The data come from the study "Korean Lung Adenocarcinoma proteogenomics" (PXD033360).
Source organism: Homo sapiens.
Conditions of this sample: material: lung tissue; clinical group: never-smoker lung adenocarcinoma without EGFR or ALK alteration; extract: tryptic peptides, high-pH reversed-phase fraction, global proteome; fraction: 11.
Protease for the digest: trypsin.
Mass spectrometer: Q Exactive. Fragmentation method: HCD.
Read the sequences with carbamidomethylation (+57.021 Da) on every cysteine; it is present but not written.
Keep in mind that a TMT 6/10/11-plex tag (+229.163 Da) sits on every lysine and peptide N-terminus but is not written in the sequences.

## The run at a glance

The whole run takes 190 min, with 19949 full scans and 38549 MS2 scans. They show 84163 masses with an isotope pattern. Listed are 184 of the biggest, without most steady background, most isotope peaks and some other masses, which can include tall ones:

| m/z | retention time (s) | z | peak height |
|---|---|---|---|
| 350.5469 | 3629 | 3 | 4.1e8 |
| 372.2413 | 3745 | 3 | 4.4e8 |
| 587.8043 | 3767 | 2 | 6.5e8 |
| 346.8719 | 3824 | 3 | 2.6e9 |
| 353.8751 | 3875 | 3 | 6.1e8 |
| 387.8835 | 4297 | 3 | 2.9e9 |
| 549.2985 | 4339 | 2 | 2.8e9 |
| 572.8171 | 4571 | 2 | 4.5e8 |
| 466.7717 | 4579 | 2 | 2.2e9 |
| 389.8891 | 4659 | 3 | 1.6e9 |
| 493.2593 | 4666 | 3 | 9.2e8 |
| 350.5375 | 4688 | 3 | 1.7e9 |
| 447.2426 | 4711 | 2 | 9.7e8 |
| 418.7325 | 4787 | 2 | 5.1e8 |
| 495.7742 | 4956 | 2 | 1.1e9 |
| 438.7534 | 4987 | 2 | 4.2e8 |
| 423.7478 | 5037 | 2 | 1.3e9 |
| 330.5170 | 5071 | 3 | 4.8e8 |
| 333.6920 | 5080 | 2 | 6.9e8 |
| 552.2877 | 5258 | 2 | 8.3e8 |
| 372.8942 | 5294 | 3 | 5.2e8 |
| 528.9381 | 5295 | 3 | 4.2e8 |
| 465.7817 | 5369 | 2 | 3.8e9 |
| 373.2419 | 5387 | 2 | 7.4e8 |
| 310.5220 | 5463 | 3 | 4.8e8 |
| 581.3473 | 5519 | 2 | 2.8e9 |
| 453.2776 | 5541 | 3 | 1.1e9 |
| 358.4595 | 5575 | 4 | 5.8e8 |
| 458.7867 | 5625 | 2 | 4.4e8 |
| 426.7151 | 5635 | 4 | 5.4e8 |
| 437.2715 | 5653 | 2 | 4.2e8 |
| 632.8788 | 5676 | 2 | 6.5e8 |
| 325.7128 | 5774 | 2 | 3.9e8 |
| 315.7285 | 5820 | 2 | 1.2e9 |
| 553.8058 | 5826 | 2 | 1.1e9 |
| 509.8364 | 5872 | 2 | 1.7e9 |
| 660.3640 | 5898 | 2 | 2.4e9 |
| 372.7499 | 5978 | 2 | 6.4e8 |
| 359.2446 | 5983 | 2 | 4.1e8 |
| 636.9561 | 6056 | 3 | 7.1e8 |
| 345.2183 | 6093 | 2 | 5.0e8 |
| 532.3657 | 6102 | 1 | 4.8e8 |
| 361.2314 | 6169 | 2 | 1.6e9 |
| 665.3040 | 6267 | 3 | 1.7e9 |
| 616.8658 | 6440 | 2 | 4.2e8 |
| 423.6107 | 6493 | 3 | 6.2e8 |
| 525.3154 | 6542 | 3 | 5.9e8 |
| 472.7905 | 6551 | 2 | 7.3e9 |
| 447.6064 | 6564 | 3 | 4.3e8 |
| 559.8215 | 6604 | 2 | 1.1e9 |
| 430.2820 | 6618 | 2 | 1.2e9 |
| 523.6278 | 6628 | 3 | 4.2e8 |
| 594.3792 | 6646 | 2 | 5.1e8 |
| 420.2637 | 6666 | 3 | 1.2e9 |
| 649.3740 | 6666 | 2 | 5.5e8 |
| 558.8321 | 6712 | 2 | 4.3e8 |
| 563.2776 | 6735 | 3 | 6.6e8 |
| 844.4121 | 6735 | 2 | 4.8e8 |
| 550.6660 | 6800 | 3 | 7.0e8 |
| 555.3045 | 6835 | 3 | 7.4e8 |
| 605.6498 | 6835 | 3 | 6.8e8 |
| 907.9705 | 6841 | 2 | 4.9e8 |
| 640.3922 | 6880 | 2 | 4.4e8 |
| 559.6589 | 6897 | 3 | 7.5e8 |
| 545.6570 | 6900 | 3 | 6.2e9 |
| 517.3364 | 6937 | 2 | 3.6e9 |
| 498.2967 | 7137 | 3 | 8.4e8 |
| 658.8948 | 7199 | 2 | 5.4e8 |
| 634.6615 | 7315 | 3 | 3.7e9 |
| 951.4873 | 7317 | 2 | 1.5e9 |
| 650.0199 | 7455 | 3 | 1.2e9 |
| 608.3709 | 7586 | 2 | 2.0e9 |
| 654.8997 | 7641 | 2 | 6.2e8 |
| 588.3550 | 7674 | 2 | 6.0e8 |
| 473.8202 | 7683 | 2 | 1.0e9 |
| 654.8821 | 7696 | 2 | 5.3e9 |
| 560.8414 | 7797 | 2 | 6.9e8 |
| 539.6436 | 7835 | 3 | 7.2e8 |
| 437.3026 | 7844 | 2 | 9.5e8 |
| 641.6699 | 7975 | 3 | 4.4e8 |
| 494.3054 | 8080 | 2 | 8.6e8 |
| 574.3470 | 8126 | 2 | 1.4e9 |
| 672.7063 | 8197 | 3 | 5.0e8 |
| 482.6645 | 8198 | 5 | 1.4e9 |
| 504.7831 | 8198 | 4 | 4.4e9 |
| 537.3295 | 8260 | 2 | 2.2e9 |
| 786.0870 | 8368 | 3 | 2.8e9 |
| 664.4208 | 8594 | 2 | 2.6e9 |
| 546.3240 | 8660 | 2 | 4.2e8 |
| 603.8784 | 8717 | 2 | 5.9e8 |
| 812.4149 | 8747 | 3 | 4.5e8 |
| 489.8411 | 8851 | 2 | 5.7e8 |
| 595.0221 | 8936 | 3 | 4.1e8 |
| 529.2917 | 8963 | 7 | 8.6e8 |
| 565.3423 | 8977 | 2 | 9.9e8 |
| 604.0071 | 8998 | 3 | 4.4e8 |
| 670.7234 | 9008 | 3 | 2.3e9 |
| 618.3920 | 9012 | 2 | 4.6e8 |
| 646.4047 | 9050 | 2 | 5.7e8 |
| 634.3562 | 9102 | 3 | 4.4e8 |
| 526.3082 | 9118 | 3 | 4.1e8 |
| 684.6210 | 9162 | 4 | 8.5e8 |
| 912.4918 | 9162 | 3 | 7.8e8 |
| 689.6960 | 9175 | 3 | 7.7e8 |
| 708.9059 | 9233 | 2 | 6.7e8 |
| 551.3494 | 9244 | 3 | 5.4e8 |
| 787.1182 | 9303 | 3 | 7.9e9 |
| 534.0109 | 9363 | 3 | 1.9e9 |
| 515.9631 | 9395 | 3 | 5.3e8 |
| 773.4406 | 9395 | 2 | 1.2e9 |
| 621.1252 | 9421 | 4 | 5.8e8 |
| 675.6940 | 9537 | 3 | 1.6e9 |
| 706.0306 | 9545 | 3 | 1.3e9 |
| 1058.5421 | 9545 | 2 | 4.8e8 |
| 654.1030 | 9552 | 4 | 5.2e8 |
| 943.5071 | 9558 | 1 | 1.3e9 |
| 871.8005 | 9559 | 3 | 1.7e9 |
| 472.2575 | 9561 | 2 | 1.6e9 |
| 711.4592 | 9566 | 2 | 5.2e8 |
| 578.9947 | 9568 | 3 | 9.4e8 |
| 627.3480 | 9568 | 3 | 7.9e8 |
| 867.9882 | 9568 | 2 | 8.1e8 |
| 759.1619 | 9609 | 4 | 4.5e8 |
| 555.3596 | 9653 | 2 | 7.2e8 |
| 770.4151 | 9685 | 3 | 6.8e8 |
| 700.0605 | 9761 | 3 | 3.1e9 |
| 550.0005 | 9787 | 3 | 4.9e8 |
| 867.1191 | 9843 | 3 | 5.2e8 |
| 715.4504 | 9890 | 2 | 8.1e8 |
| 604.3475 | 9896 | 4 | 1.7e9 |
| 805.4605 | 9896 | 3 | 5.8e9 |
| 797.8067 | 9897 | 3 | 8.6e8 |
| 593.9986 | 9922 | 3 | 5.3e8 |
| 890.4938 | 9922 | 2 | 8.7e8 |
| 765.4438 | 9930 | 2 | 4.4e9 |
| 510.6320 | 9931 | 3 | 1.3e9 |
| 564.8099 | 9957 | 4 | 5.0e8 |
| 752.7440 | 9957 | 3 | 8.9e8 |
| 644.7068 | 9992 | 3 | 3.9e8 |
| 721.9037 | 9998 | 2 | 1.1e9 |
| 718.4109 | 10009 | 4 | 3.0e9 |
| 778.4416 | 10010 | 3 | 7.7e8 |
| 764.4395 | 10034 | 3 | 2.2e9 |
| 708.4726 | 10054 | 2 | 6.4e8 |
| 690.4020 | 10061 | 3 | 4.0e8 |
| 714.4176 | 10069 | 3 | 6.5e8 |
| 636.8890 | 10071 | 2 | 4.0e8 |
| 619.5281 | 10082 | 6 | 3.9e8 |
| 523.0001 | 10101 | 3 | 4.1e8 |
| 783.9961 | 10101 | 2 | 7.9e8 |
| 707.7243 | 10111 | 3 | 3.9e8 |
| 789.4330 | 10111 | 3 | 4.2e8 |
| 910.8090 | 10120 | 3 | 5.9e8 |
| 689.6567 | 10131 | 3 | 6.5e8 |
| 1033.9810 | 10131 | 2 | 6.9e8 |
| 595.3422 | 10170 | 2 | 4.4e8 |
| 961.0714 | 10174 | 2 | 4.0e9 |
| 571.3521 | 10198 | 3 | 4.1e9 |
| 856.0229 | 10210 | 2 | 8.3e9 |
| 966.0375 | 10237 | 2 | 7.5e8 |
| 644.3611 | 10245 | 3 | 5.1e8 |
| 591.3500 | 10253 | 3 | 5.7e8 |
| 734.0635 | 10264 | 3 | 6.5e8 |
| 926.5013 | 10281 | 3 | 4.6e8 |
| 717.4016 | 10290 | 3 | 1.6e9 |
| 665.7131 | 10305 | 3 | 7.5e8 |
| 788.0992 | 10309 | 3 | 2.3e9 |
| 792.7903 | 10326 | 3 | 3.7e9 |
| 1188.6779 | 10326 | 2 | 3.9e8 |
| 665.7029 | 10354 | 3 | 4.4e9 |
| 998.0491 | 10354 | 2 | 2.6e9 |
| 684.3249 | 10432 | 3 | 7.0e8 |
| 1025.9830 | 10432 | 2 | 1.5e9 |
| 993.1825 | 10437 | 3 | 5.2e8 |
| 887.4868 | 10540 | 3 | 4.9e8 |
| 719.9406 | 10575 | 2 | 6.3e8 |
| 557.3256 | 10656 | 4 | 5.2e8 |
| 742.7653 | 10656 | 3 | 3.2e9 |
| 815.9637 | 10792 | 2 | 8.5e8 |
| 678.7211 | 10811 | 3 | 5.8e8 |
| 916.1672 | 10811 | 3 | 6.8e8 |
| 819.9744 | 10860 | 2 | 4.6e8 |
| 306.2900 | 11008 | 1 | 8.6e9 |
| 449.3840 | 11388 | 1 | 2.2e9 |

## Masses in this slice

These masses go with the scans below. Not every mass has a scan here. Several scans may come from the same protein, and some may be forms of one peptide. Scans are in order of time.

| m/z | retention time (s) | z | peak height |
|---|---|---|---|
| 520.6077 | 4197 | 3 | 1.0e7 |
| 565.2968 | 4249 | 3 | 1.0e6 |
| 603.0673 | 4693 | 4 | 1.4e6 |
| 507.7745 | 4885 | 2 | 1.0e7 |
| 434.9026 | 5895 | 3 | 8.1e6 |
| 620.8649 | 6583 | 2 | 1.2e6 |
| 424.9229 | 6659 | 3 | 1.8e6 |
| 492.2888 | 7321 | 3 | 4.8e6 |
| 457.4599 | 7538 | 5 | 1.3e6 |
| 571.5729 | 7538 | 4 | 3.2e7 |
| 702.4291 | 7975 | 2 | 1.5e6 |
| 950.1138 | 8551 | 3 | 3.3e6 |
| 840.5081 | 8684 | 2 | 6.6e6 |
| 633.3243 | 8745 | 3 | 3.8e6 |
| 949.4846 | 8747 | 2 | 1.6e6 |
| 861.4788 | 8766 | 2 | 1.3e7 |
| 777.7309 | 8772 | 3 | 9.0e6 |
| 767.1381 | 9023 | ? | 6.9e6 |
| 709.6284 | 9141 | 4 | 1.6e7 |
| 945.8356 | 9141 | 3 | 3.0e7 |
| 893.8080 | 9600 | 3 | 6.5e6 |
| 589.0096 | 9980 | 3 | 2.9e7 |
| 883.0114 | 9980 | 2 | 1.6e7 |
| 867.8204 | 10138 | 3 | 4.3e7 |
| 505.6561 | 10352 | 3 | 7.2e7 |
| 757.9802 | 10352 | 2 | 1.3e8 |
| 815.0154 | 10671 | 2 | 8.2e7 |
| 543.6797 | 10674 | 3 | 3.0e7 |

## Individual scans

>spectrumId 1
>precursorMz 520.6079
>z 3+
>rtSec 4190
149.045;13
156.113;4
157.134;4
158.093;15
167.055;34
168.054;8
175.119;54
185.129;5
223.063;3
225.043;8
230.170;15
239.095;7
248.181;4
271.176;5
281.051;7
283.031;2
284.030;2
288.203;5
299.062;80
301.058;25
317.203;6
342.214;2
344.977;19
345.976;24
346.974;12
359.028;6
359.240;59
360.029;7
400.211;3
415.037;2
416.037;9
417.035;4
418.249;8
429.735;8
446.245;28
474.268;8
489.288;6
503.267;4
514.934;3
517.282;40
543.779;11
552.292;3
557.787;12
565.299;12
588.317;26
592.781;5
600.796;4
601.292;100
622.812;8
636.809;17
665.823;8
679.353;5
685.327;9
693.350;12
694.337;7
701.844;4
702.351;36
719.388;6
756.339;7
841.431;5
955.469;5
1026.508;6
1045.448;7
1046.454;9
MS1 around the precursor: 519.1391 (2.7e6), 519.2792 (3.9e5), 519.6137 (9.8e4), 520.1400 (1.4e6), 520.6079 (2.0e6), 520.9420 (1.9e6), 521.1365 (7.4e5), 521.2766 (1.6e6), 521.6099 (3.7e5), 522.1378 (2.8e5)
Top candidate: SEAANRNNDALR
Probability correct: 99%
Next best: none
Source protein: Vimentin (VIM, P08670)
Identified fragments:
- AL-CO internal, 157.13
- y1-NH3, 158.09
- y1, 175.12
- AL internal, 185.13
- cleaved tag, 230.17
- y2-NH3, 271.18
- y2, 288.20
- b1, 317.20
- y3-NH3, 342.21
- y3, 359.24
- a2, 418.25
- b6++, 429.74
- b2, 446.25
- y4, 474.27
- a3, 489.29
- precursor-NH3+++, 514.93
- b3, 517.28
- b8++, 543.78
- y10++, 557.79
- b4, 588.32
- b9-NH3++, 592.78
- b9++, 601.29
- b10++, 636.81
- b11++, 693.35
- b6-NH3, 841.43
- y9-NH3, 1026.51

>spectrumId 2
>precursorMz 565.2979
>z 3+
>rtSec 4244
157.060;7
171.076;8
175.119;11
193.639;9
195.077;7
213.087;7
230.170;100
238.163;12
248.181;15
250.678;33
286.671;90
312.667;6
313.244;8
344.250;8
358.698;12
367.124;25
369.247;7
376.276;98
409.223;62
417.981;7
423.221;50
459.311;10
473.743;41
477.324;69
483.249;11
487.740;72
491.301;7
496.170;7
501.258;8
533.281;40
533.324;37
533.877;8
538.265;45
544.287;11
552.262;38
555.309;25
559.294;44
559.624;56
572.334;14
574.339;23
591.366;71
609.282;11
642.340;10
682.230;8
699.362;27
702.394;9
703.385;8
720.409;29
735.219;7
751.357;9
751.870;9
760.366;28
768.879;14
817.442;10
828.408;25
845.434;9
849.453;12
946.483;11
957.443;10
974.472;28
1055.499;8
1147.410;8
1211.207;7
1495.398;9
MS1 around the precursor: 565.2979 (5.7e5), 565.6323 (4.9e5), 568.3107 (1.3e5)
Top candidate: RADSGEEENTK
Probability correct: 99%
Next best: none
Source protein: Protein PBDC1 (PBDC1, Q9BVG4)
Identified fragments:
- b1++, 193.64
- cleaved tag, 230.17
- b3++, 286.67
- b5++, 358.70
- y1, 376.28
- b6++, 423.22
- y2-H2O, 459.31
- y2, 477.32
- b7++, 487.74
- b8++, 552.26
- b3-NH3, 555.31
- precursor-H2O+++, 559.29
- precursor-NH3+++, 559.62
- b3, 572.33
- y3-NH3, 574.34
- y3, 591.37
- b9++, 609.28
- b4-NH3, 642.34
- b5-NH3, 699.36
- y4-H2O, 702.39
- y4-NH3, 703.39
- y4, 720.41
- a6, 817.44
- b6-NH3, 828.41
- b6, 845.43
- y5, 849.45
- a7, 946.48
- b7-NH3, 957.44
- b7, 974.47

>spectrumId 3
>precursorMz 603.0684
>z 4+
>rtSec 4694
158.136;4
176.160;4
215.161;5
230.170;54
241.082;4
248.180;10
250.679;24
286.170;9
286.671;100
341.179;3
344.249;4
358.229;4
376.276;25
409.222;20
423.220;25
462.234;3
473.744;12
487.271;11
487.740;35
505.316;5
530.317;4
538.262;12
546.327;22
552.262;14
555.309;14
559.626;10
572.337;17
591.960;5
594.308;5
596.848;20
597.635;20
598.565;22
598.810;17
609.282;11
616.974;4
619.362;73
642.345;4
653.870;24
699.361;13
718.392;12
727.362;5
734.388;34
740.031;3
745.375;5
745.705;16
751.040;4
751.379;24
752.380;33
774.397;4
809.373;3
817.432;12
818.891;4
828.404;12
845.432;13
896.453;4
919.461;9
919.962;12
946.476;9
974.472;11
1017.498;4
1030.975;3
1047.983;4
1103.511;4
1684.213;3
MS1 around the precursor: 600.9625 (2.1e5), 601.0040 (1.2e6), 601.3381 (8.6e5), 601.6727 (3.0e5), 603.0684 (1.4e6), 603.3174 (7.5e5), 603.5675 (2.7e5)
Compared with scan 2, the neutral mass is about 715.37 Da heavier. Shared peaks include scan 2's b3++, b6, b6++, b7, b7++, b8++, b9++ and y1.
Top candidate: RADSGEEENTKN[+0.9840]GGEK
Probability correct: 99%
Next best: none
Source protein: Protein PBDC1 (PBDC1, Q9BVG4)
Identified fragments:
- cleaved tag, 230.17
- b3++, 286.67
- y1, 376.28
- b6++, 423.22
- b7++, 487.74
- y2, 505.32
- KN[+0.9840]G internal, 530.32
- y6++, 546.33
- b8++, 552.26
- b3-NH3, 555.31
- b3, 572.34
- y7++, 596.85
- b12+++, 597.64
- precursor-H2O++++, 598.57
- precursor-NH3++++, 598.81
- b9++, 609.28
- y4, 619.36
- b4-NH3, 642.35
- y8++, 653.87
- b5-NH3, 699.36
- y9++, 718.39
- y5, 734.39
- y10-NH3++, 774.40
- a6, 817.43
- b6-NH3, 828.40
- b6, 845.43
- y13++, 919.46
- y13++ iso1, 919.96
- a7, 946.48
- b7, 974.47
- b15++, 1017.50
- b8, 1103.51

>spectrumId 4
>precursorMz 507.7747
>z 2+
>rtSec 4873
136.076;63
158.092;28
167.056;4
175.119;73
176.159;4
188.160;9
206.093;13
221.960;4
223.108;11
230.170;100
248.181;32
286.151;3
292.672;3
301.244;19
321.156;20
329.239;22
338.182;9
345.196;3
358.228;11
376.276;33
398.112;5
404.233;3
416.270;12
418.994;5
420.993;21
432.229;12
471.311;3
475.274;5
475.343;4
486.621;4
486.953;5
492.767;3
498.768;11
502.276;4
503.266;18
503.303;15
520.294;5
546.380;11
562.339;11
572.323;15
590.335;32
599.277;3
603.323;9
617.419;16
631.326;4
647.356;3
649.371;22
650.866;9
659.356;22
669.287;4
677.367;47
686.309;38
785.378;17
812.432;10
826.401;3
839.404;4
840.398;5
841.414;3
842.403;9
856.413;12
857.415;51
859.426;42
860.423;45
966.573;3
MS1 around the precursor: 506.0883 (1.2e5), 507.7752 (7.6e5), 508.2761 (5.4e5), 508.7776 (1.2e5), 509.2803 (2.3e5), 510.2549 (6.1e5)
Top candidate: VSSSSYR
Probability correct: 99%
Next best: none
Source protein: Vimentin (VIM, P08670)
Identified fragments:
- imm. Y, 136.08
- y1-NH3, 158.09
- y1, 175.12
- cleaved tag, 230.17
- a1, 301.24
- y2-NH3, 321.16
- b1, 329.24
- y2, 338.18
- b2, 416.27
- precursor-H2O++, 498.77
- b3, 503.30
- a4, 562.34
- b4-H2O, 572.32
- b4, 590.34
- y5, 599.28
- a5, 649.37
- b5-H2O, 659.36
- y6-NH3, 669.29
- b5, 677.37
- y6, 686.31

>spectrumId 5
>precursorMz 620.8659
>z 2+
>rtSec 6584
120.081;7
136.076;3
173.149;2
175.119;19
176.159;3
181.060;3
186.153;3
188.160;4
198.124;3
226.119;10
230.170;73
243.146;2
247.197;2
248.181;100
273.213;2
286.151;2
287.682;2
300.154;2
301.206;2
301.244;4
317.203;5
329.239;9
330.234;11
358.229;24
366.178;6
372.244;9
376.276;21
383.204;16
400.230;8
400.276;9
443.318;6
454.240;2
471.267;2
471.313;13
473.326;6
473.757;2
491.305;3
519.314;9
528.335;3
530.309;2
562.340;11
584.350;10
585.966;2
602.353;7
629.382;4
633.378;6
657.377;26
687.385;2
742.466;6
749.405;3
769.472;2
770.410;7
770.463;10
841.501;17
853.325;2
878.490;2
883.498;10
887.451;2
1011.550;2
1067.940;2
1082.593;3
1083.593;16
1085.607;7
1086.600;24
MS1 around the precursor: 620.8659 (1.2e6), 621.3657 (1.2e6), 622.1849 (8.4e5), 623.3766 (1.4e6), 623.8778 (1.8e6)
Top candidate: QIGEIAPQR
Probability correct: 99%
Next best: none
Source protein: FAST kinase domain-containing protein 5, mitochondrial (FASTKD5, Q7L8L6)
Identified fragments:
- y1, 175.12
- cleaved tag, 230.17
- y2-NH3, 286.15
- IGE internal, 300.15
- a1, 330.23
- b1, 358.23
- y3-NH3, 383.20
- y3, 400.23
- a2, 443.32
- y4-NH3, 454.24
- y4, 471.27
- b2, 471.31
- b3, 528.34
- y5, 584.35
- a4, 629.38
- b4, 657.38
- a5, 742.47
- y7, 770.41
- b5, 770.46
- b6, 841.50
- y8, 883.50

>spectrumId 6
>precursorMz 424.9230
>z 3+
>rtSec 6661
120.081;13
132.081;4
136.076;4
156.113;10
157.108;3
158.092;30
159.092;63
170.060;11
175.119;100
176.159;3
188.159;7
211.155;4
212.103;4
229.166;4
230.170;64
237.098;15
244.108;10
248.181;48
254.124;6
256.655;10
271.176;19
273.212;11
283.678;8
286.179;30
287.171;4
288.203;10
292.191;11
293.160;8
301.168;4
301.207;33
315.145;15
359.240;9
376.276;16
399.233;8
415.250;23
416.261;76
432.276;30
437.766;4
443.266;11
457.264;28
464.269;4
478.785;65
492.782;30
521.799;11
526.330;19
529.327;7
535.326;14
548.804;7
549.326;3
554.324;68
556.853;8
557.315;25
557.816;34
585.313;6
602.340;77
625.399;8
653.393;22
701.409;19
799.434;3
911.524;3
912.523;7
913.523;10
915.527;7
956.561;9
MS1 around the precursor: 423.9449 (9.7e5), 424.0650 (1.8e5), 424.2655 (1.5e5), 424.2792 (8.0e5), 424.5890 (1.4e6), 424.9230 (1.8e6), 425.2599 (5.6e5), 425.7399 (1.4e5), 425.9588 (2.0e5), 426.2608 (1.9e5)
Top candidate: ANRVWGALR picked at isotope +1
Probability correct: 99%
Next best: none
Source protein: Beta-hexosaminidase subunit beta (HEXB, P07686)
Identified fragments:
- y1-H2O, 157.11
- y1-NH3, 158.09
- imm. W, 159.09
- y1, 175.12
- cleaved tag, 230.17
- WG internal, 244.11
- y2-NH3, 271.18
- a1, 273.21
- b3++, 286.18
- y2, 288.20
- y5-NH3++, 293.16
- b1, 301.21
- WGA internal, 315.15
- y3, 359.24
- y4-NH3, 399.23
- b2, 415.25
- y4, 416.26
- b6++, 457.26
- b7++, 492.78
- b8++, 549.33
- b3-NH3, 554.32
- y5-NH3, 585.31
- y5, 602.34
- b4-NH3, 653.39
- y6, 701.41
- b6, 913.52

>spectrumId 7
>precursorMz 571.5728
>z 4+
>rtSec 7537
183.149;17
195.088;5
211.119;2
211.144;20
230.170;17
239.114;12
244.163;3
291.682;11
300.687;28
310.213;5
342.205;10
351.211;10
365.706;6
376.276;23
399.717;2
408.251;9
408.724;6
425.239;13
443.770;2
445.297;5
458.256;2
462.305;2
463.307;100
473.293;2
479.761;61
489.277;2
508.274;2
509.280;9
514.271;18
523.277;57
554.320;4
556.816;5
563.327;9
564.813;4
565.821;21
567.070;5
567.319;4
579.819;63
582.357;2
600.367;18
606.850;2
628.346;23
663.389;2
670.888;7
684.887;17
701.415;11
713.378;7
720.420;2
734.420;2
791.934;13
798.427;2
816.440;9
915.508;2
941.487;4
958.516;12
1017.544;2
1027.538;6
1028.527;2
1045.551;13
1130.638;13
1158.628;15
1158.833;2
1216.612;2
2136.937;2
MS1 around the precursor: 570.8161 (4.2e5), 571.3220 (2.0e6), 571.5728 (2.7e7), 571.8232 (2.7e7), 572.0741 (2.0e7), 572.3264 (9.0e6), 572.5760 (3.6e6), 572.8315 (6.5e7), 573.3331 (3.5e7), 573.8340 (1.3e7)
Top candidate: RETNLDSLPLVDTHSK
Probability correct: 99%
Next best: none
Source protein: Vimentin (VIM, P08670)
Identified fragments:
- LP-CO internal, 183.15
- TH-CO internal, 211.12
- LP internal, 211.14
- cleaved tag, 230.17
- TH internal, 239.11
- y3-H2O++, 291.68
- y3++, 300.69
- PLV internal, 310.21
- y4-H2O++, 342.21
- y4++, 351.21
- b4++, 365.71
- y1, 376.28
- y5-H2O++, 399.72
- y5++, 408.72
- PLVD internal, 425.24
- y2-H2O, 445.30
- y6++, 458.26
- y2, 463.31
- b6++, 479.76
- b7-H2O++, 514.27
- b7++, 523.28
- y8-H2O++, 554.32
- y8++, 563.33
- precursor-H2O++++, 567.07
- precursor-NH3++++, 567.32
- b8++, 579.82
- y3-H2O, 582.36
- y3, 600.37
- b9++, 628.35
- y10++, 663.39
- b10++, 684.89
- y4, 701.42
- b4-NH3, 713.38
- b11++, 734.42
- b12++, 791.93
- y5-H2O, 798.43
- y5, 816.44
- y6, 915.51
- b6-NH3, 941.49
- b6, 958.52
- b7-H2O, 1027.54
- b7-NH3, 1028.53
- b7, 1045.55
- a8, 1130.64
- b8, 1158.63

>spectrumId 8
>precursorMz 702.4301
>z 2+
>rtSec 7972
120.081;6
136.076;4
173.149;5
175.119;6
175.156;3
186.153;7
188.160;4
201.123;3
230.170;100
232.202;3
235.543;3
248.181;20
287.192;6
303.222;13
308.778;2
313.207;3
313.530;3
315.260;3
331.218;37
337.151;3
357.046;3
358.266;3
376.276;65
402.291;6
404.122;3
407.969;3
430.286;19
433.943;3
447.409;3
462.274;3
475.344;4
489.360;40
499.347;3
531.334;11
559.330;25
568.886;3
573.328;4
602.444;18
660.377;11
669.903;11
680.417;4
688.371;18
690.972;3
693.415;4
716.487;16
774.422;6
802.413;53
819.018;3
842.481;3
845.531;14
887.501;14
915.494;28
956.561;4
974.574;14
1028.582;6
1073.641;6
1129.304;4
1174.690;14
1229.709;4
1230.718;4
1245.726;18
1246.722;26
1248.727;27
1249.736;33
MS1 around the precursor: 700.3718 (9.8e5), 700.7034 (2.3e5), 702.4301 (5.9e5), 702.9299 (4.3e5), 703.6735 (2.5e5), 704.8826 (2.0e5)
Top candidate: TVEENILK
Probability correct: 99%
Next best: none
Source protein: Helicase SRCAP (SRCAP, Q6ZRS2)
Identified fragments:
- cleaved tag, 230.17
- a1, 303.22
- b1, 331.22
- y1-H2O, 358.27
- y1, 376.28
- a2, 402.29
- b2, 430.29
- y2, 489.36
- a3, 531.33
- b3, 559.33
- y3, 602.44
- a4, 660.38
- b4, 688.37
- y4, 716.49
- a5, 774.42
- b5, 802.41
- y5, 845.53
- a6, 887.50
- b6, 915.49
- y6-H2O, 956.56
- y6, 974.57
- b7, 1028.58
- y7, 1073.64

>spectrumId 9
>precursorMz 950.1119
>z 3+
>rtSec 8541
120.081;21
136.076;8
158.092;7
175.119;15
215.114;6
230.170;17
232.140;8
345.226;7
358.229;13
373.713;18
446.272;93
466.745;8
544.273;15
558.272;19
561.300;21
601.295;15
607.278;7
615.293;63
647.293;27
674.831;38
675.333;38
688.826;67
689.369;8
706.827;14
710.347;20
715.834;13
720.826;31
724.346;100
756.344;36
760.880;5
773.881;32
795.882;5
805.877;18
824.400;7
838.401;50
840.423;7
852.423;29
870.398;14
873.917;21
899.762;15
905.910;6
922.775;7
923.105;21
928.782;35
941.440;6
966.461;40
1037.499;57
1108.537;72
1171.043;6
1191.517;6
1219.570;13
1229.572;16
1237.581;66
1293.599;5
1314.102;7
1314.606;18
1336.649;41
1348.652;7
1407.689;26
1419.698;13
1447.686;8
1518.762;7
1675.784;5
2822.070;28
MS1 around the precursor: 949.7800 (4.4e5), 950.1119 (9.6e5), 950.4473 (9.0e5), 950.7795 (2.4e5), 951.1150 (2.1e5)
Top candidate: QMREM[+15.9949]EENFAVEAANYQDTIGR picked at isotope +1
Probability correct: 80%
Next best: QM[+15.9949]REMEENFAVEAANYQDTIGR picked at isotope +1, 20%
These differ only in where the modification sits.
Source protein: Vimentin (VIM, P08670)
Identified fragments, assuming the first:
- imm. F, 120.08
- imm. Y, 136.08
- y1-NH3, 158.09
- y1, 175.12
- y2-NH3, 215.11
- cleaved tag, 230.17
- y2, 232.14
- y3, 345.23
- b1, 358.23
- y4, 446.27
- y5-NH3, 544.27
- y5, 561.30
- b8++, 647.29
- b9++, 720.83
- b10++, 756.34
- b11++, 805.88
- y7, 852.42
- b12++, 870.40
- b13++, 905.91
- b14++, 941.44
- y8, 966.46
- y9, 1037.50
- y10, 1108.54
- y11-H2O, 1219.57
- b8-CH4SO, 1229.57
- y11, 1237.58
- y12, 1336.65
- y13, 1407.69
- b10-CH4SO, 1447.69
- b12-CH4SO, 1675.78

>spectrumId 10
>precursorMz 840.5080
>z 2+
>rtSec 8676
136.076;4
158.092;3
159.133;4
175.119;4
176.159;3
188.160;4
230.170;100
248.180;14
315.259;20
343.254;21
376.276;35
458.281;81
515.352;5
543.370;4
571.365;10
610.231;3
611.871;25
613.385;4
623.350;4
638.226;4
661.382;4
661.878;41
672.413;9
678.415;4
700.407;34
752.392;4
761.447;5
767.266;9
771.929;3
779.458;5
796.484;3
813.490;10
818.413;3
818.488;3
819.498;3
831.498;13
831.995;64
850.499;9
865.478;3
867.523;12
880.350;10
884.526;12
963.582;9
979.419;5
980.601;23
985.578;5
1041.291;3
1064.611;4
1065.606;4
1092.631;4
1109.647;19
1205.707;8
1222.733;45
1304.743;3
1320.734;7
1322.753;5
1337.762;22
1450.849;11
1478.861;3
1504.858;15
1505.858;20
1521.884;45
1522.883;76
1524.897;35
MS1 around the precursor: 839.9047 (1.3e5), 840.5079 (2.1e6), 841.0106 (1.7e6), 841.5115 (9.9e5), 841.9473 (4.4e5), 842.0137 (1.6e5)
Top candidate: LDIEIATYRK
Probability correct: 99%
Next best: none
Source protein: Vimentin (VIM, P08670) (or a close relative)
Identified fragments:
- imm. Y, 136.08
- cleaved tag, 230.17
- a1, 315.26
- b1, 343.25
- y1, 376.28
- b2, 458.28
- y2-NH3, 515.35
- a3, 543.37
- b3, 571.37
- y8++, 611.87
- a4, 672.41
- y3-NH3, 678.42
- b4, 700.41
- y4-NH3, 779.46
- y4, 796.48
- b5, 813.49
- precursor-H2O++, 831.50
- precursor-NH3++, 832.00
- y5-NH3, 850.50
- y5, 867.52
- b6, 884.53
- y6-NH3, 963.58
- y6, 980.60
- b7, 985.58
- y7-NH3, 1092.63
- y7, 1109.65
- y8-NH3, 1205.71
- y8, 1222.73
- b9, 1304.74
- y9-NH3, 1320.73
- y9, 1337.76

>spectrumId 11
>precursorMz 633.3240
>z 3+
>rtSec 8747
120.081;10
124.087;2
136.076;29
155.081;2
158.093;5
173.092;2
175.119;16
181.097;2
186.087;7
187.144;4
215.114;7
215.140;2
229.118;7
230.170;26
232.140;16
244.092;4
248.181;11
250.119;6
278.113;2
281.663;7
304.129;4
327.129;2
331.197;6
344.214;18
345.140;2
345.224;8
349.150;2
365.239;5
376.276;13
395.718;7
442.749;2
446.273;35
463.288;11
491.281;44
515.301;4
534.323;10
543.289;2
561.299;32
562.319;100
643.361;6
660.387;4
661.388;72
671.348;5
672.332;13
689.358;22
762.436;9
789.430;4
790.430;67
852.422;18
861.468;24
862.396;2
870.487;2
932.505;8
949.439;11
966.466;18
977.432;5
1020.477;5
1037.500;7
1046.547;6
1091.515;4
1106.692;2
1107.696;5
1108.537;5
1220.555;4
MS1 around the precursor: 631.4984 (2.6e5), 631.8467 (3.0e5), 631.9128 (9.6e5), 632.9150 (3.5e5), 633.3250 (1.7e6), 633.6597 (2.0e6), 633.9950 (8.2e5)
Top candidate: NFAVEAANYQDTIGR
Probability correct: 99%
Next best: none
Source protein: Vimentin (VIM, P08670)
Identified fragments:
- imm. F, 120.08
- imm. Y, 136.08
- y1-NH3, 158.09
- y1, 175.12
- AN internal, 186.09
- TI-CO internal, 187.14
- y2-NH3, 215.11
- TI internal, 215.14
- VE internal, 229.12
- cleaved tag, 230.17
- y2, 232.14
- QD internal, 244.09
- NY-CO internal, 250.12
- NY internal, 278.11
- QDT-H2O internal, 327.13
- b1, 344.21
- QDT internal, 345.14
- y3, 345.22
- ANY internal, 349.15
- y4, 446.27
- a2, 463.29
- b2, 491.28
- a3, 534.32
- y5-H2O, 543.29
- y5, 561.30
- b3, 562.32
- b4, 661.39
- y6-H2O, 671.35
- y6-NH3, 672.33
- y6, 689.36
- a5, 762.44
- b5, 790.43
- y7, 852.42
- b6, 861.47
- b7, 932.51
- y8-NH3, 949.44
- y8, 966.47
- y9-NH3, 1020.48
- y9, 1037.50
- b8, 1046.55
- y10-NH3, 1091.52
- y10, 1108.54
- y11-NH3, 1220.56

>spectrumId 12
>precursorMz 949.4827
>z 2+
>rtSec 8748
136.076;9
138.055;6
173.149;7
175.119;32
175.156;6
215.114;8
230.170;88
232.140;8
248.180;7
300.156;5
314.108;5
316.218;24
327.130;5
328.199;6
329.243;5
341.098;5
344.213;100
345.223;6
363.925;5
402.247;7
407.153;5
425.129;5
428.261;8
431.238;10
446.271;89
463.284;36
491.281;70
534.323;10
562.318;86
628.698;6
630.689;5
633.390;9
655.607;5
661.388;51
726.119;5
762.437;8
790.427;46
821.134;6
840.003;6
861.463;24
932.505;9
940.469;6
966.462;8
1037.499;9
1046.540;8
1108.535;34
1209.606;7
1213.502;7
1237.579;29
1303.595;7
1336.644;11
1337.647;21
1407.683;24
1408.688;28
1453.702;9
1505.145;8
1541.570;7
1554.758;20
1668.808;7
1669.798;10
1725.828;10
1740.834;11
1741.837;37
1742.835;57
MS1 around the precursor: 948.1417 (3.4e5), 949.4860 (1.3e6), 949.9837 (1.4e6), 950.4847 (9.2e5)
The same neutral mass as scan 11, in a different charge state and at about the same time. Shared peaks include scan 11's b8, y1, y2, y3, y4, y8, y9 and y10.
Top candidate: NFAVEAANYQDTIGR
Probability correct: 99%
Next best: none
Source protein: Vimentin (VIM, P08670)
Identified fragments:
- imm. Y, 136.08
- y1, 175.12
- y2-NH3, 215.11
- cleaved tag, 230.17
- y2, 232.14
- AVE internal, 300.16
- a1, 316.22
- y3-NH3, 328.20
- b1, 344.21
- y3, 345.22
- YQD internal, 407.15
- y4-H2O, 428.26
- y4, 446.27
- a2, 463.28
- b2, 491.28
- a3, 534.32
- b3, 562.32
- a4, 633.39
- b4, 661.39
- a5, 762.44
- b5, 790.43
- b6, 861.46
- b7, 932.51
- precursor-H2O++, 940.47
- y8, 966.46
- y9, 1037.50
- b8, 1046.54
- y10, 1108.54
- b9, 1209.61
- y11, 1237.58
- y12, 1336.64
- y13, 1407.68
- y13 iso1, 1408.69
- y14, 1554.76

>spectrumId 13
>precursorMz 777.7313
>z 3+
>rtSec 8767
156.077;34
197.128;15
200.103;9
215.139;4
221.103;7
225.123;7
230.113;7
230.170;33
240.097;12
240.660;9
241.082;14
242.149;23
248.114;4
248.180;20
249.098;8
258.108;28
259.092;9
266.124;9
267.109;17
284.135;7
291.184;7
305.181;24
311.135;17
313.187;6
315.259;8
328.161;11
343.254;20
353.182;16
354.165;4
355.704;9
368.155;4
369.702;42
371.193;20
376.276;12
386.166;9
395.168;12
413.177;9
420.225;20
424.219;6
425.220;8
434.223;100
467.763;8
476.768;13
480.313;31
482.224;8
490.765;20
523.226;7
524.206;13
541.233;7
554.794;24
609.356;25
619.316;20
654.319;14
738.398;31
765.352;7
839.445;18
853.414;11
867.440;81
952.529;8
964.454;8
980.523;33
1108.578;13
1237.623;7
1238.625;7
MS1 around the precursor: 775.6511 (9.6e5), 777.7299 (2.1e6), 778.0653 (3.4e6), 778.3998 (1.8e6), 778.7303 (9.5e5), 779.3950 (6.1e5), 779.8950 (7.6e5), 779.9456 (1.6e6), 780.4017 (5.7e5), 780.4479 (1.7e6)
Top candidate: LHEEEIQELQAQIQEQH
Probability correct: 99%
Next best: none
Source protein: Vimentin (VIM, P08670)
Identified fragments:
- y1, 156.08
- QA internal, 200.10
- QE-CO internal, 230.11
- cleaved tag, 230.17
- QE-H2O internal, 240.10
- b2++, 240.66
- EE-H2O internal, 241.08
- IQ internal, 242.15
- QE internal, 258.11
- EE internal, 259.09
- y2-H2O, 266.12
- y2-NH3, 267.11
- y2, 284.14
- b3++, 305.18
- LQA internal, 313.19
- a1, 315.26
- QAQ internal, 328.16
- b1, 343.25
- EIQ-H2O internal, 353.18
- QEQ-H2O internal, 368.16
- b4++, 369.70
- EIQ internal, 371.19
- QEQ internal, 386.17
- y3-H2O, 395.17
- y3, 413.18
- b5-H2O++, 425.22
- b5++, 434.22
- b2, 480.31
- b6++, 490.77
- y4-H2O, 523.23
- y4-NH3, 524.21
- y4, 541.23
- b7++, 554.79
- b3, 609.36
- b8++, 619.32
- y5, 654.32
- b4, 738.40
- y6-NH3, 765.35
- a5, 839.45
- y7, 853.41
- b5, 867.44
- a6, 952.53
- y8-NH3, 964.45
- b6, 980.52
- b7, 1108.58
- b8, 1237.62
- b8 iso1, 1238.63

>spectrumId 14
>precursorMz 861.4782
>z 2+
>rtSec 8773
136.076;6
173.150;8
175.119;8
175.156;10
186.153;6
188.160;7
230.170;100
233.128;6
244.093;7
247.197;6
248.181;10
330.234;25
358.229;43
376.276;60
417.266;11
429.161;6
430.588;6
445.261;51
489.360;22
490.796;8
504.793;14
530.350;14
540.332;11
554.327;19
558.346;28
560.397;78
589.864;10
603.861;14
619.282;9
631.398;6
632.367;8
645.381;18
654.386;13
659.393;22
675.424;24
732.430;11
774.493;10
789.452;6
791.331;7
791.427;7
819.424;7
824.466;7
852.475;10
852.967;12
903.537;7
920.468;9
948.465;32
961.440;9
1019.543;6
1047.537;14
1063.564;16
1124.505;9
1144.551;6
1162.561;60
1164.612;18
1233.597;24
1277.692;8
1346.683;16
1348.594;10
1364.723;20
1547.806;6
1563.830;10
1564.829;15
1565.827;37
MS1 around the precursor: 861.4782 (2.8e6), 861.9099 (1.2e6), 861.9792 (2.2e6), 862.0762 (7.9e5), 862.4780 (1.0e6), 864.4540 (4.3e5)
Top candidate: QSLTCEVDALK
Probability correct: 99%
Next best: none
Source protein: Vimentin (VIM, P08670)
Identified fragments:
- cleaved tag, 230.17
- a1, 330.23
- b1, 358.23
- y1, 376.28
- a2, 417.27
- b2, 445.26
- y2, 489.36
- a3, 530.35
- b3-H2O, 540.33
- b3, 558.35
- y3, 560.40
- a4, 631.40
- b4, 659.39
- y4, 675.42
- y5, 774.49
- a5, 791.43
- b5, 819.42
- precursor-H2O++, 852.48
- precursor-NH3++, 852.97
- y6, 903.54
- a6, 920.47
- b6, 948.47
- a7, 1019.54
- b7, 1047.54
- y7, 1063.56
- b8-H2O, 1144.55
- b8, 1162.56
- y8, 1164.61
- b9, 1233.60
- y9, 1277.69
- b10, 1346.68
- y10, 1364.72

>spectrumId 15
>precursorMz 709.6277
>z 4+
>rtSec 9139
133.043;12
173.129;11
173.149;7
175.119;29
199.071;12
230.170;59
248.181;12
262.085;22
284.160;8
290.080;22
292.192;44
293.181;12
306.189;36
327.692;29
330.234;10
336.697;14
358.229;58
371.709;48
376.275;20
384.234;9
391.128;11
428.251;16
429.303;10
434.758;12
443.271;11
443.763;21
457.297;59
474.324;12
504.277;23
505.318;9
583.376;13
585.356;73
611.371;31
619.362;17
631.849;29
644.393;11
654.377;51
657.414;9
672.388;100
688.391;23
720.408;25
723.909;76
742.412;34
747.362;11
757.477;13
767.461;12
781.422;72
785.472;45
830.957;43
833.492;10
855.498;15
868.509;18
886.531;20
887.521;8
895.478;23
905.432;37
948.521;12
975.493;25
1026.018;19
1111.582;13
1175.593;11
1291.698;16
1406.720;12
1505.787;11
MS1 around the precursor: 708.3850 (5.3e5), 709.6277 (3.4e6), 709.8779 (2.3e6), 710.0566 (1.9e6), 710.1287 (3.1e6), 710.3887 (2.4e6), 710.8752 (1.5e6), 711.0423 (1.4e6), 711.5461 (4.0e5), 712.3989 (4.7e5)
Top candidate: QVQSLTCEVDALKGTNESLER
Probability correct: 99%
Next best: none
Source protein: Vimentin (VIM, P08670)
Identified fragments:
- imm. C(cam), 133.04
- y1, 175.12
- cleaved tag, 230.17
- TC internal, 262.09
- CE internal, 290.08
- a1, 330.23
- b1, 358.23
- TCE internal, 391.13
- VQSL internal, 428.25
- a2, 429.30
- b2, 457.30
- y4, 504.28
- b3, 585.36
- y9++, 631.85
- a4, 644.39
- b4-H2O, 654.38
- DALK internal, 657.41
- b4, 672.39
- y10++, 688.39
- y11++, 723.91
- y6, 747.36
- a5, 757.48
- b5-H2O, 767.46
- y12++, 781.42
- b5, 785.47
- y13++, 830.96
- b6-H2O, 868.51
- y14++, 895.48
- y8, 905.43
- y15++, 975.49
- y16++, 1026.02
- b8, 1175.59

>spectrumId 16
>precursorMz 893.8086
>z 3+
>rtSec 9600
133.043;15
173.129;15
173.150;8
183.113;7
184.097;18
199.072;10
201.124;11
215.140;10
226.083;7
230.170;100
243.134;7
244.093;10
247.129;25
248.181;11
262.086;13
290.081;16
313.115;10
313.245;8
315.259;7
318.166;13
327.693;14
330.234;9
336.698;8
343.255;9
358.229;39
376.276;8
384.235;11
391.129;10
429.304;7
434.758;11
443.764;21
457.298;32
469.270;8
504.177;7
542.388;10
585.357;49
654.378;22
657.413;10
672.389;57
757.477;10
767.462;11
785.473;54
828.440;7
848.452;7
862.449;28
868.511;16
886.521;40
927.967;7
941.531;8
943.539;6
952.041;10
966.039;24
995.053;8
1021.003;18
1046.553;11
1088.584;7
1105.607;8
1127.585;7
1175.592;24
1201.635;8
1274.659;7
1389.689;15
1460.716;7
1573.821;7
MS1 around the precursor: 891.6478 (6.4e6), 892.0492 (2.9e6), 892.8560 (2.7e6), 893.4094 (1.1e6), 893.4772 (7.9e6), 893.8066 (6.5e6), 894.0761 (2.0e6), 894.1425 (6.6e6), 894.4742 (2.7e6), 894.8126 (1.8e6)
Compared with scan 15, the neutral mass is about 156.08 Da lighter. The peaks in common include scan 15's b1, b2, b3, b4, b5 and b8.
Top candidate: QVQSLTCEVDALKGTNESLE
Probability correct: 90%
Next best: none
Source protein: Vimentin (VIM, P08670)
Identified fragments:
- imm. C(cam), 133.04
- SL-CO internal, 173.13
- SL-H2O internal, 183.11
- SL internal, 201.12
- LT internal, 215.14
- NE-H2O internal, 226.08
- cleaved tag, 230.17
- y2-H2O, 243.13
- NE internal, 244.09
- TC internal, 262.09
- CE internal, 290.08
- a1, 330.23
- b1, 358.23
- TCE internal, 391.13
- a2, 429.30
- b2, 457.30
- CEVD internal, 504.18
- ALK internal, 542.39
- b3, 585.36
- b4-H2O, 654.38
- DALK internal, 657.41
- b4, 672.39
- a5, 757.48
- b5-H2O, 767.46
- b5, 785.47
- b6-H2O, 868.51
- b6, 886.52
- b13++, 966.04
- b7, 1046.55
- y8-H2O, 1088.58
- b8, 1175.59
- b9, 1274.66
- b10, 1389.69
- b11, 1460.72
- b12, 1573.82

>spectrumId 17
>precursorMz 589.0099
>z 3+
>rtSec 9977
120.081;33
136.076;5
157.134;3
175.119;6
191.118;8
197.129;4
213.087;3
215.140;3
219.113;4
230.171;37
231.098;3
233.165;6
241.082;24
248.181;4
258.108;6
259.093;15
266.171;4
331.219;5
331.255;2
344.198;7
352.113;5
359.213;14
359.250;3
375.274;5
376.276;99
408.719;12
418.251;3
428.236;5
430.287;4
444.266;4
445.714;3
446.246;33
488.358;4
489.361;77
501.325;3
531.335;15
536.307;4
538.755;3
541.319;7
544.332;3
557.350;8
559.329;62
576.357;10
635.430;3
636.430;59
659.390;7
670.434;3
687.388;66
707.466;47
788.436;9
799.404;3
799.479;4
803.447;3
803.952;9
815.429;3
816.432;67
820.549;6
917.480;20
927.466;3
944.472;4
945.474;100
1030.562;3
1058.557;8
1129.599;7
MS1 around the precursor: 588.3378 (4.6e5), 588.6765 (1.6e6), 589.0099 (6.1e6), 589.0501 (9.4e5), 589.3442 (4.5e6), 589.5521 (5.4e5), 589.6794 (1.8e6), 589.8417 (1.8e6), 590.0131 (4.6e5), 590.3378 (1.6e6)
Top candidate: ESLQEEIAFLK
Probability correct: 99%
Next best: none
Source protein: Vimentin (VIM, P08670)
Identified fragments:
- imm. F, 120.08
- AF-CO internal, 191.12
- AF internal, 219.11
- cleaved tag, 230.17
- EE-CO internal, 231.10
- EE-H2O internal, 241.08
- QE internal, 258.11
- EE internal, 259.09
- a1, 331.22
- b1, 359.21
- y1-NH3, 359.25
- y1, 376.28
- a2, 418.25
- b2-H2O, 428.24
- b2, 446.25
- y2, 489.36
- a3, 531.34
- b3-H2O, 541.32
- b3, 559.33
- y3, 636.43
- a4, 659.39
- b4, 687.39
- y4, 707.47
- a5, 788.44
- b5-NH3, 799.40
- b5, 816.43
- y5, 820.55
- a6, 917.48
- b6-H2O, 927.47
- b6, 945.47
- a7, 1030.56
- b7, 1058.56
- b8, 1129.60

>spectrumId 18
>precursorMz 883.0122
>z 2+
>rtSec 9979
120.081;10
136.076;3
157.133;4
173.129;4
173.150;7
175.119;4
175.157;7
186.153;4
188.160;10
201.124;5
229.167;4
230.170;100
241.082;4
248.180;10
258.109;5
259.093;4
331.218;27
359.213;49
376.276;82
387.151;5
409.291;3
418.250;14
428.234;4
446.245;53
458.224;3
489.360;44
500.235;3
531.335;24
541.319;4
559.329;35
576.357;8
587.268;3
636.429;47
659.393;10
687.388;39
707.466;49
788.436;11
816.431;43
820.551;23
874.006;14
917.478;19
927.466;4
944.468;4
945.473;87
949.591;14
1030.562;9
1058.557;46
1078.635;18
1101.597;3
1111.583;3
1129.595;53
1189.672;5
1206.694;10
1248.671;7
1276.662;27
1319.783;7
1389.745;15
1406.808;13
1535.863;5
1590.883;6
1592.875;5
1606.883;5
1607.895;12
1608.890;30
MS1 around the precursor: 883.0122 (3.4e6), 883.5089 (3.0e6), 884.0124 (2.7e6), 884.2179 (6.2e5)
The same neutral mass as scan 17, at another charge and at about the same time. The peaks in common include scan 17's b6, b7, b8, y1, y2, y3, y4 and y5.
Top candidate: ESLQEEIAFLK
Probability correct: 99%
Next best: none
Source protein: Vimentin (VIM, P08670)
Identified fragments:
- imm. F, 120.08
- SL-CO internal, 173.13
- SL internal, 201.12
- cleaved tag, 230.17
- EE-H2O internal, 241.08
- QE internal, 258.11
- EE internal, 259.09
- a1, 331.22
- b1, 359.21
- y1, 376.28
- QEE internal, 387.15
- a2, 418.25
- b2-H2O, 428.23
- b2, 446.25
- SLQE internal, 458.22
- y2, 489.36
- LQEE internal, 500.24
- a3, 531.34
- b3-H2O, 541.32
- b3, 559.33
- y3, 636.43
- a4, 659.39
- b4, 687.39
- y4, 707.47
- a5, 788.44
- b5, 816.43
- y5, 820.55
- precursor-H2O++, 874.01
- a6, 917.48
- b6-H2O, 927.47
- b6, 945.47
- y6, 949.59
- a7, 1030.56
- b7, 1058.56
- y7, 1078.64
- a8, 1101.60
- b8-H2O, 1111.58
- b8, 1129.60
- y8-NH3, 1189.67
- y8, 1206.69
- a9, 1248.67
- b9, 1276.66
- y9, 1319.78
- b10, 1389.75
- y10, 1406.81

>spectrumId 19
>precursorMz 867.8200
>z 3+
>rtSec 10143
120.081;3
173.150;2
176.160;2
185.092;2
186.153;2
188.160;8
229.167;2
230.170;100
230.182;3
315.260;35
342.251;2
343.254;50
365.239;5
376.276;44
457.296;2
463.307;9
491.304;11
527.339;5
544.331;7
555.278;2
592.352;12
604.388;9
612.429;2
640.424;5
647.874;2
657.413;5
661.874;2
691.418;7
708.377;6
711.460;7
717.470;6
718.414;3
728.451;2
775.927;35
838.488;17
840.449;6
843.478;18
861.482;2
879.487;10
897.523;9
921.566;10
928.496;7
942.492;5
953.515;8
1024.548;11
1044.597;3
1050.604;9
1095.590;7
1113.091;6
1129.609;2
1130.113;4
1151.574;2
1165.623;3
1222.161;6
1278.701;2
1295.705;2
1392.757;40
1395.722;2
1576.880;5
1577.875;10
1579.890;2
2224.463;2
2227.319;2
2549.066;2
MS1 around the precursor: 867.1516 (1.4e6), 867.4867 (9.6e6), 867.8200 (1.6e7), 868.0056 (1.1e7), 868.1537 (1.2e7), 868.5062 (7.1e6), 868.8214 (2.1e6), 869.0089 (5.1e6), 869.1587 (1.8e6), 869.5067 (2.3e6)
Top candidate: unidentified

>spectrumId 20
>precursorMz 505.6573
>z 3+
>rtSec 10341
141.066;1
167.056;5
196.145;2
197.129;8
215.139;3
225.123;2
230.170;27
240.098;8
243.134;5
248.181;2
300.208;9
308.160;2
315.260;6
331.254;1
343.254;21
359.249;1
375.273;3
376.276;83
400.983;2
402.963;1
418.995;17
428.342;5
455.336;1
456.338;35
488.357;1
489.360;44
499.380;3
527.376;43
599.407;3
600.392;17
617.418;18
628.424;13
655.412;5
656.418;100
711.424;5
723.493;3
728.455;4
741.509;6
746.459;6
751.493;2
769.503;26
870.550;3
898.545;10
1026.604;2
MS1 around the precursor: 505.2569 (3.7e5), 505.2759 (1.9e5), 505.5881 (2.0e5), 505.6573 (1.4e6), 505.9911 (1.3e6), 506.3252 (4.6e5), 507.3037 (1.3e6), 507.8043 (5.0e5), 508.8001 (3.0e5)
Top candidate: LLAELEQLK
Probability correct: 99%
Next best: none
Source protein: Vimentin (VIM, P08670)
Identified fragments:
- EL-CO internal, 215.14
- EL-H2O internal, 225.12
- cleaved tag, 230.17
- EL internal, 243.13
- a1, 315.26
- b1, 343.25
- y1-NH3, 359.25
- y1, 376.28
- a2, 428.34
- b2, 456.34
- y2, 489.36
- a3, 499.38
- b3, 527.38
- y3-H2O, 599.41
- y3-NH3, 600.39
- y3, 617.42
- a4, 628.42
- b4, 656.42
- y4-H2O, 728.46
- a5, 741.51
- y4, 746.46
- b5-H2O, 751.49
- b5, 769.50
- a6, 870.55
- b6, 898.55
- b7, 1026.60

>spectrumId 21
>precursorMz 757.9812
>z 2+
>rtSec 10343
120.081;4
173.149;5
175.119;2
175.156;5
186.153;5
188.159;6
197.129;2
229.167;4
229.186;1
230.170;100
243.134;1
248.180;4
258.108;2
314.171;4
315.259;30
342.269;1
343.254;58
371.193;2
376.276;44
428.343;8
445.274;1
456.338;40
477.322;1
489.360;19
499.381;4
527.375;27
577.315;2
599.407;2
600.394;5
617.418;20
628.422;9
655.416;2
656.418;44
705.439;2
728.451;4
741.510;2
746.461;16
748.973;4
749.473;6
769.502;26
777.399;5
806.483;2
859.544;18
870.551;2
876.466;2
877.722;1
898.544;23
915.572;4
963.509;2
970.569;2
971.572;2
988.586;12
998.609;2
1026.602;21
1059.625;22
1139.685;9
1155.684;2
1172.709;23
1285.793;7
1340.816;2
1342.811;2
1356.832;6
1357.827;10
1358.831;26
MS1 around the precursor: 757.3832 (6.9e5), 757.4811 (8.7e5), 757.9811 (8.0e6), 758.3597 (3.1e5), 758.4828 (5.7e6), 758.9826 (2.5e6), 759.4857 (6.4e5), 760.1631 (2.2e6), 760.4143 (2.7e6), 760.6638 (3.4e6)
Same neutral mass as scan 20, at another charge and at about the same time. Recurring here: scan 20's b4, b5, b6, b7, y1, y2, y3 and y4.
Top candidate: LLAELEQLK
Probability correct: 99%
Next best: none
Source protein: Vimentin (VIM, P08670)
Identified fragments:
- cleaved tag, 230.17
- EL internal, 243.13
- EQ internal, 258.11
- LAE internal, 314.17
- a1, 315.26
- b1, 343.25
- LEQ internal, 371.19
- y1, 376.28
- a2, 428.34
- b2, 456.34
- y2, 489.36
- a3, 499.38
- b3, 527.38
- y3-H2O, 599.41
- y3-NH3, 600.39
- y3, 617.42
- a4, 628.42
- b4, 656.42
- y4-H2O, 728.45
- a5, 741.51
- y4, 746.46
- precursor-H2O++, 748.97
- precursor-NH3++, 749.47
- b5, 769.50
- y5, 859.54
- a6, 870.55
- b6, 898.54
- y6-H2O, 970.57
- y6-H2O iso1, 971.57
- y6, 988.59
- a7, 998.61
- b7, 1026.60
- y7, 1059.63
- b8, 1139.69
- y8-NH3, 1155.68
- y8, 1172.71

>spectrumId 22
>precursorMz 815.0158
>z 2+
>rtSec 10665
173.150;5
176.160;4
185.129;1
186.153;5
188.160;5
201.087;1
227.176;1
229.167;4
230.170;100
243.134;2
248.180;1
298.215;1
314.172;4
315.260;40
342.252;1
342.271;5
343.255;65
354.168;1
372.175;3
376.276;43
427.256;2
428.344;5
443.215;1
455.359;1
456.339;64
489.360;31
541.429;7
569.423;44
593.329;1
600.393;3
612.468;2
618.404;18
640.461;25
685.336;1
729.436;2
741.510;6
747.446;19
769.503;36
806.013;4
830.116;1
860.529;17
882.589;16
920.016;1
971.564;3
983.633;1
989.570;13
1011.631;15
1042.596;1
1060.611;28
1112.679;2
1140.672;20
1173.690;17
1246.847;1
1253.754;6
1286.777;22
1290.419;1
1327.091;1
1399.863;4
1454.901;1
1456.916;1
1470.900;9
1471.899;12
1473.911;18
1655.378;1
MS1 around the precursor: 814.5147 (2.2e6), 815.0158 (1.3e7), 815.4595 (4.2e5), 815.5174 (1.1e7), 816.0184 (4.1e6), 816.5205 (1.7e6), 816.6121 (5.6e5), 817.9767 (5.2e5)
Against scan 20, this peptide measures about 114.07 Da heavier. The peaks in common include that scan's b1, b2, y1 and y2. Moved by the same mass: that scan's b7 to 1140.67 (b8 here), y4 to 860.53 (y5 here).
Top candidate: ILLAELEQ[+0.9840]LK
Probability correct: 99%
Next best: none
Source protein: Vimentin (VIM, P08670)
Identified fragments:
- LA internal, 185.13
- AE internal, 201.09
- LL internal, 227.18
- cleaved tag, 230.17
- EL internal, 243.13
- LLA internal, 298.22
- LAE internal, 314.17
- a1, 315.26
- b1, 343.26
- ELE-H2O internal, 354.17
- ELE internal, 372.18
- y1, 376.28
- LLAE internal, 427.26
- a2, 428.34
- AELE internal, 443.22
- b2, 456.34
- y2, 489.36
- a3, 541.43
- b3, 569.42
- y3-H2O, 600.39
- a4, 612.47
- y3, 618.40
- b4, 640.46
- y4-H2O, 729.44
- a5, 741.51
- y4, 747.45
- b5, 769.50
- precursor-H2O++, 806.01
- y5, 860.53
- b6, 882.59
- y6-H2O, 971.56
- a7, 983.63
- y6, 989.57
- b7, 1011.63
- y7-H2O, 1042.60
- y7, 1060.61
- a8, 1112.68
- b8, 1140.67
- y8, 1173.69
- b9, 1253.75
- y9, 1286.78

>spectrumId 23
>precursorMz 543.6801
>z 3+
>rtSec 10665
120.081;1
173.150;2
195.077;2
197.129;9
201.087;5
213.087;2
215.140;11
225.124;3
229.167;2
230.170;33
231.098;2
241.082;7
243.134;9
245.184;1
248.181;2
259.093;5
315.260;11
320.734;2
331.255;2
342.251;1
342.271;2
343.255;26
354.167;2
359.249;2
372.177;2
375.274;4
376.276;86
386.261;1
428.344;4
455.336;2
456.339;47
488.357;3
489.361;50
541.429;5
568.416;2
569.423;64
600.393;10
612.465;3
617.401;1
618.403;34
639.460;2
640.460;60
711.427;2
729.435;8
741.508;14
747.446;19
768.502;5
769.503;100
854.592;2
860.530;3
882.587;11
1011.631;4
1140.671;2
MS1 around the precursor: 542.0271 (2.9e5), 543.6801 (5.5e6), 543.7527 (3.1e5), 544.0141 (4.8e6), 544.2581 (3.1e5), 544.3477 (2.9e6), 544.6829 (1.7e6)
Same neutral mass as scan 22, at another charge and at about the same time. The peaks in common include that scan's b6, b7, b8, y1, y2, y3, y4 and y5.
Top candidate: ILLAELEQ[+0.9840]LK
Probability correct: 99%
Next best: none
Source protein: Vimentin (VIM, P08670)
Identified fragments:
- AE internal, 201.09
- EL-CO internal, 215.14
- EL-H2O internal, 225.12
- cleaved tag, 230.17
- EQ[+0.9840]-CO internal, 231.10
- EQ[+0.9840]-H2O internal, 241.08
- EL internal, 243.13
- y2++, 245.18
- EQ[+0.9840] internal, 259.09
- a1, 315.26
- b1, 343.26
- ELE-H2O internal, 354.17
- y1-NH3, 359.25
- ELE internal, 372.18
- y1, 376.28
- a2, 428.34
- b2, 456.34
- y2, 489.36
- a3, 541.43
- b3, 569.42
- y3-H2O, 600.39
- a4, 612.47
- y3, 618.40
- b4, 640.46
- y4-H2O, 729.44
- a5, 741.51
- y4, 747.45
- b5, 769.50
- a6, 854.59
- y5, 860.53
- b6, 882.59
- b7, 1011.63
- b8, 1140.67

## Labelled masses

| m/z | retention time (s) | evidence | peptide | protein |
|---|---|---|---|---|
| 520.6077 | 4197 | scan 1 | SEAANRNNDALR | VIM |
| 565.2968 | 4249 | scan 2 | RADSGEEENTK | PBDC1 |
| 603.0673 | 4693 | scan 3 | RADSGEEENTKN[+0.9840]GGEK | PBDC1 |
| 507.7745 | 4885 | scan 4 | VSSSSYR | VIM |
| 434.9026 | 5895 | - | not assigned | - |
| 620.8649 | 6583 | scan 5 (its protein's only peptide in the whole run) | QIGEIAPQR | FASTKD5 (rests on one peptide) |
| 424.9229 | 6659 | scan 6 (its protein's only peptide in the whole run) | ANRVWGALR picked at isotope +1 | HEXB (rests on one peptide) |
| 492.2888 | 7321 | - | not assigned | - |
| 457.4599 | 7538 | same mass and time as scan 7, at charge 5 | RETNLDSLPLVDTHSK | VIM |
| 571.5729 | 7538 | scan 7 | RETNLDSLPLVDTHSK | VIM |
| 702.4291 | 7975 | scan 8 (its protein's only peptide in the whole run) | TVEENILK | SRCAP (rests on one peptide) |
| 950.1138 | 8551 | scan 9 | QMREM[+15.9949]EENFAVEAANYQDTIGR picked at isotope +1 (site uncertain) | VIM |
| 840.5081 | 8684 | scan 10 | LDIEIATYRK | VIM (or a close relative) |
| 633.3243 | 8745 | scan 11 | NFAVEAANYQDTIGR | VIM |
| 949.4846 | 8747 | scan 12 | NFAVEAANYQDTIGR | VIM |
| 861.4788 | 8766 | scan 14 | QSLTCEVDALK | VIM |
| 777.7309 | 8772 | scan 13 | LHEEEIQELQAQIQEQH | VIM |
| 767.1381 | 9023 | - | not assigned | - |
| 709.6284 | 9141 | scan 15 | QVQSLTCEVDALKGTNESLER | VIM |
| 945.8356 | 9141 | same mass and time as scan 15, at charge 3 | QVQSLTCEVDALKGTNESLER | VIM |
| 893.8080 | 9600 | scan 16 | QVQSLTCEVDALKGTNESLE | VIM |
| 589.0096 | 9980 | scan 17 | ESLQEEIAFLK | VIM |
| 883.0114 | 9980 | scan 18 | ESLQEEIAFLK | VIM |
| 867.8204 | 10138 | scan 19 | not assigned | - |
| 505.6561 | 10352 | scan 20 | LLAELEQLK | VIM |
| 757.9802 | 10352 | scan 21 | LLAELEQLK | VIM |
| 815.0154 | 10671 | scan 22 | ILLAELEQ[+0.9840]LK | VIM |
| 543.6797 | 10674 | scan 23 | ILLAELEQ[+0.9840]LK | VIM |

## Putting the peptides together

- Scans 1, 4, 7, 9, 10, 11, 12, 13, 14, 15, 16, 17, 18, 20, 21, 22 and 23: 13 peptides of Vimentin (VIM, P08670). These scans cover residues 6-12, 130-139, 225-235, 237-253, 299-310, 322-364, 393-402 and 424-439 of its 466 residues. 1 of the peptides could also come from a close relative.
- Scans 2 and 3: 2 peptides of Protein PBDC1 (PBDC1, Q9BVG4). These scans cover residues 178-193 of its 233 residues.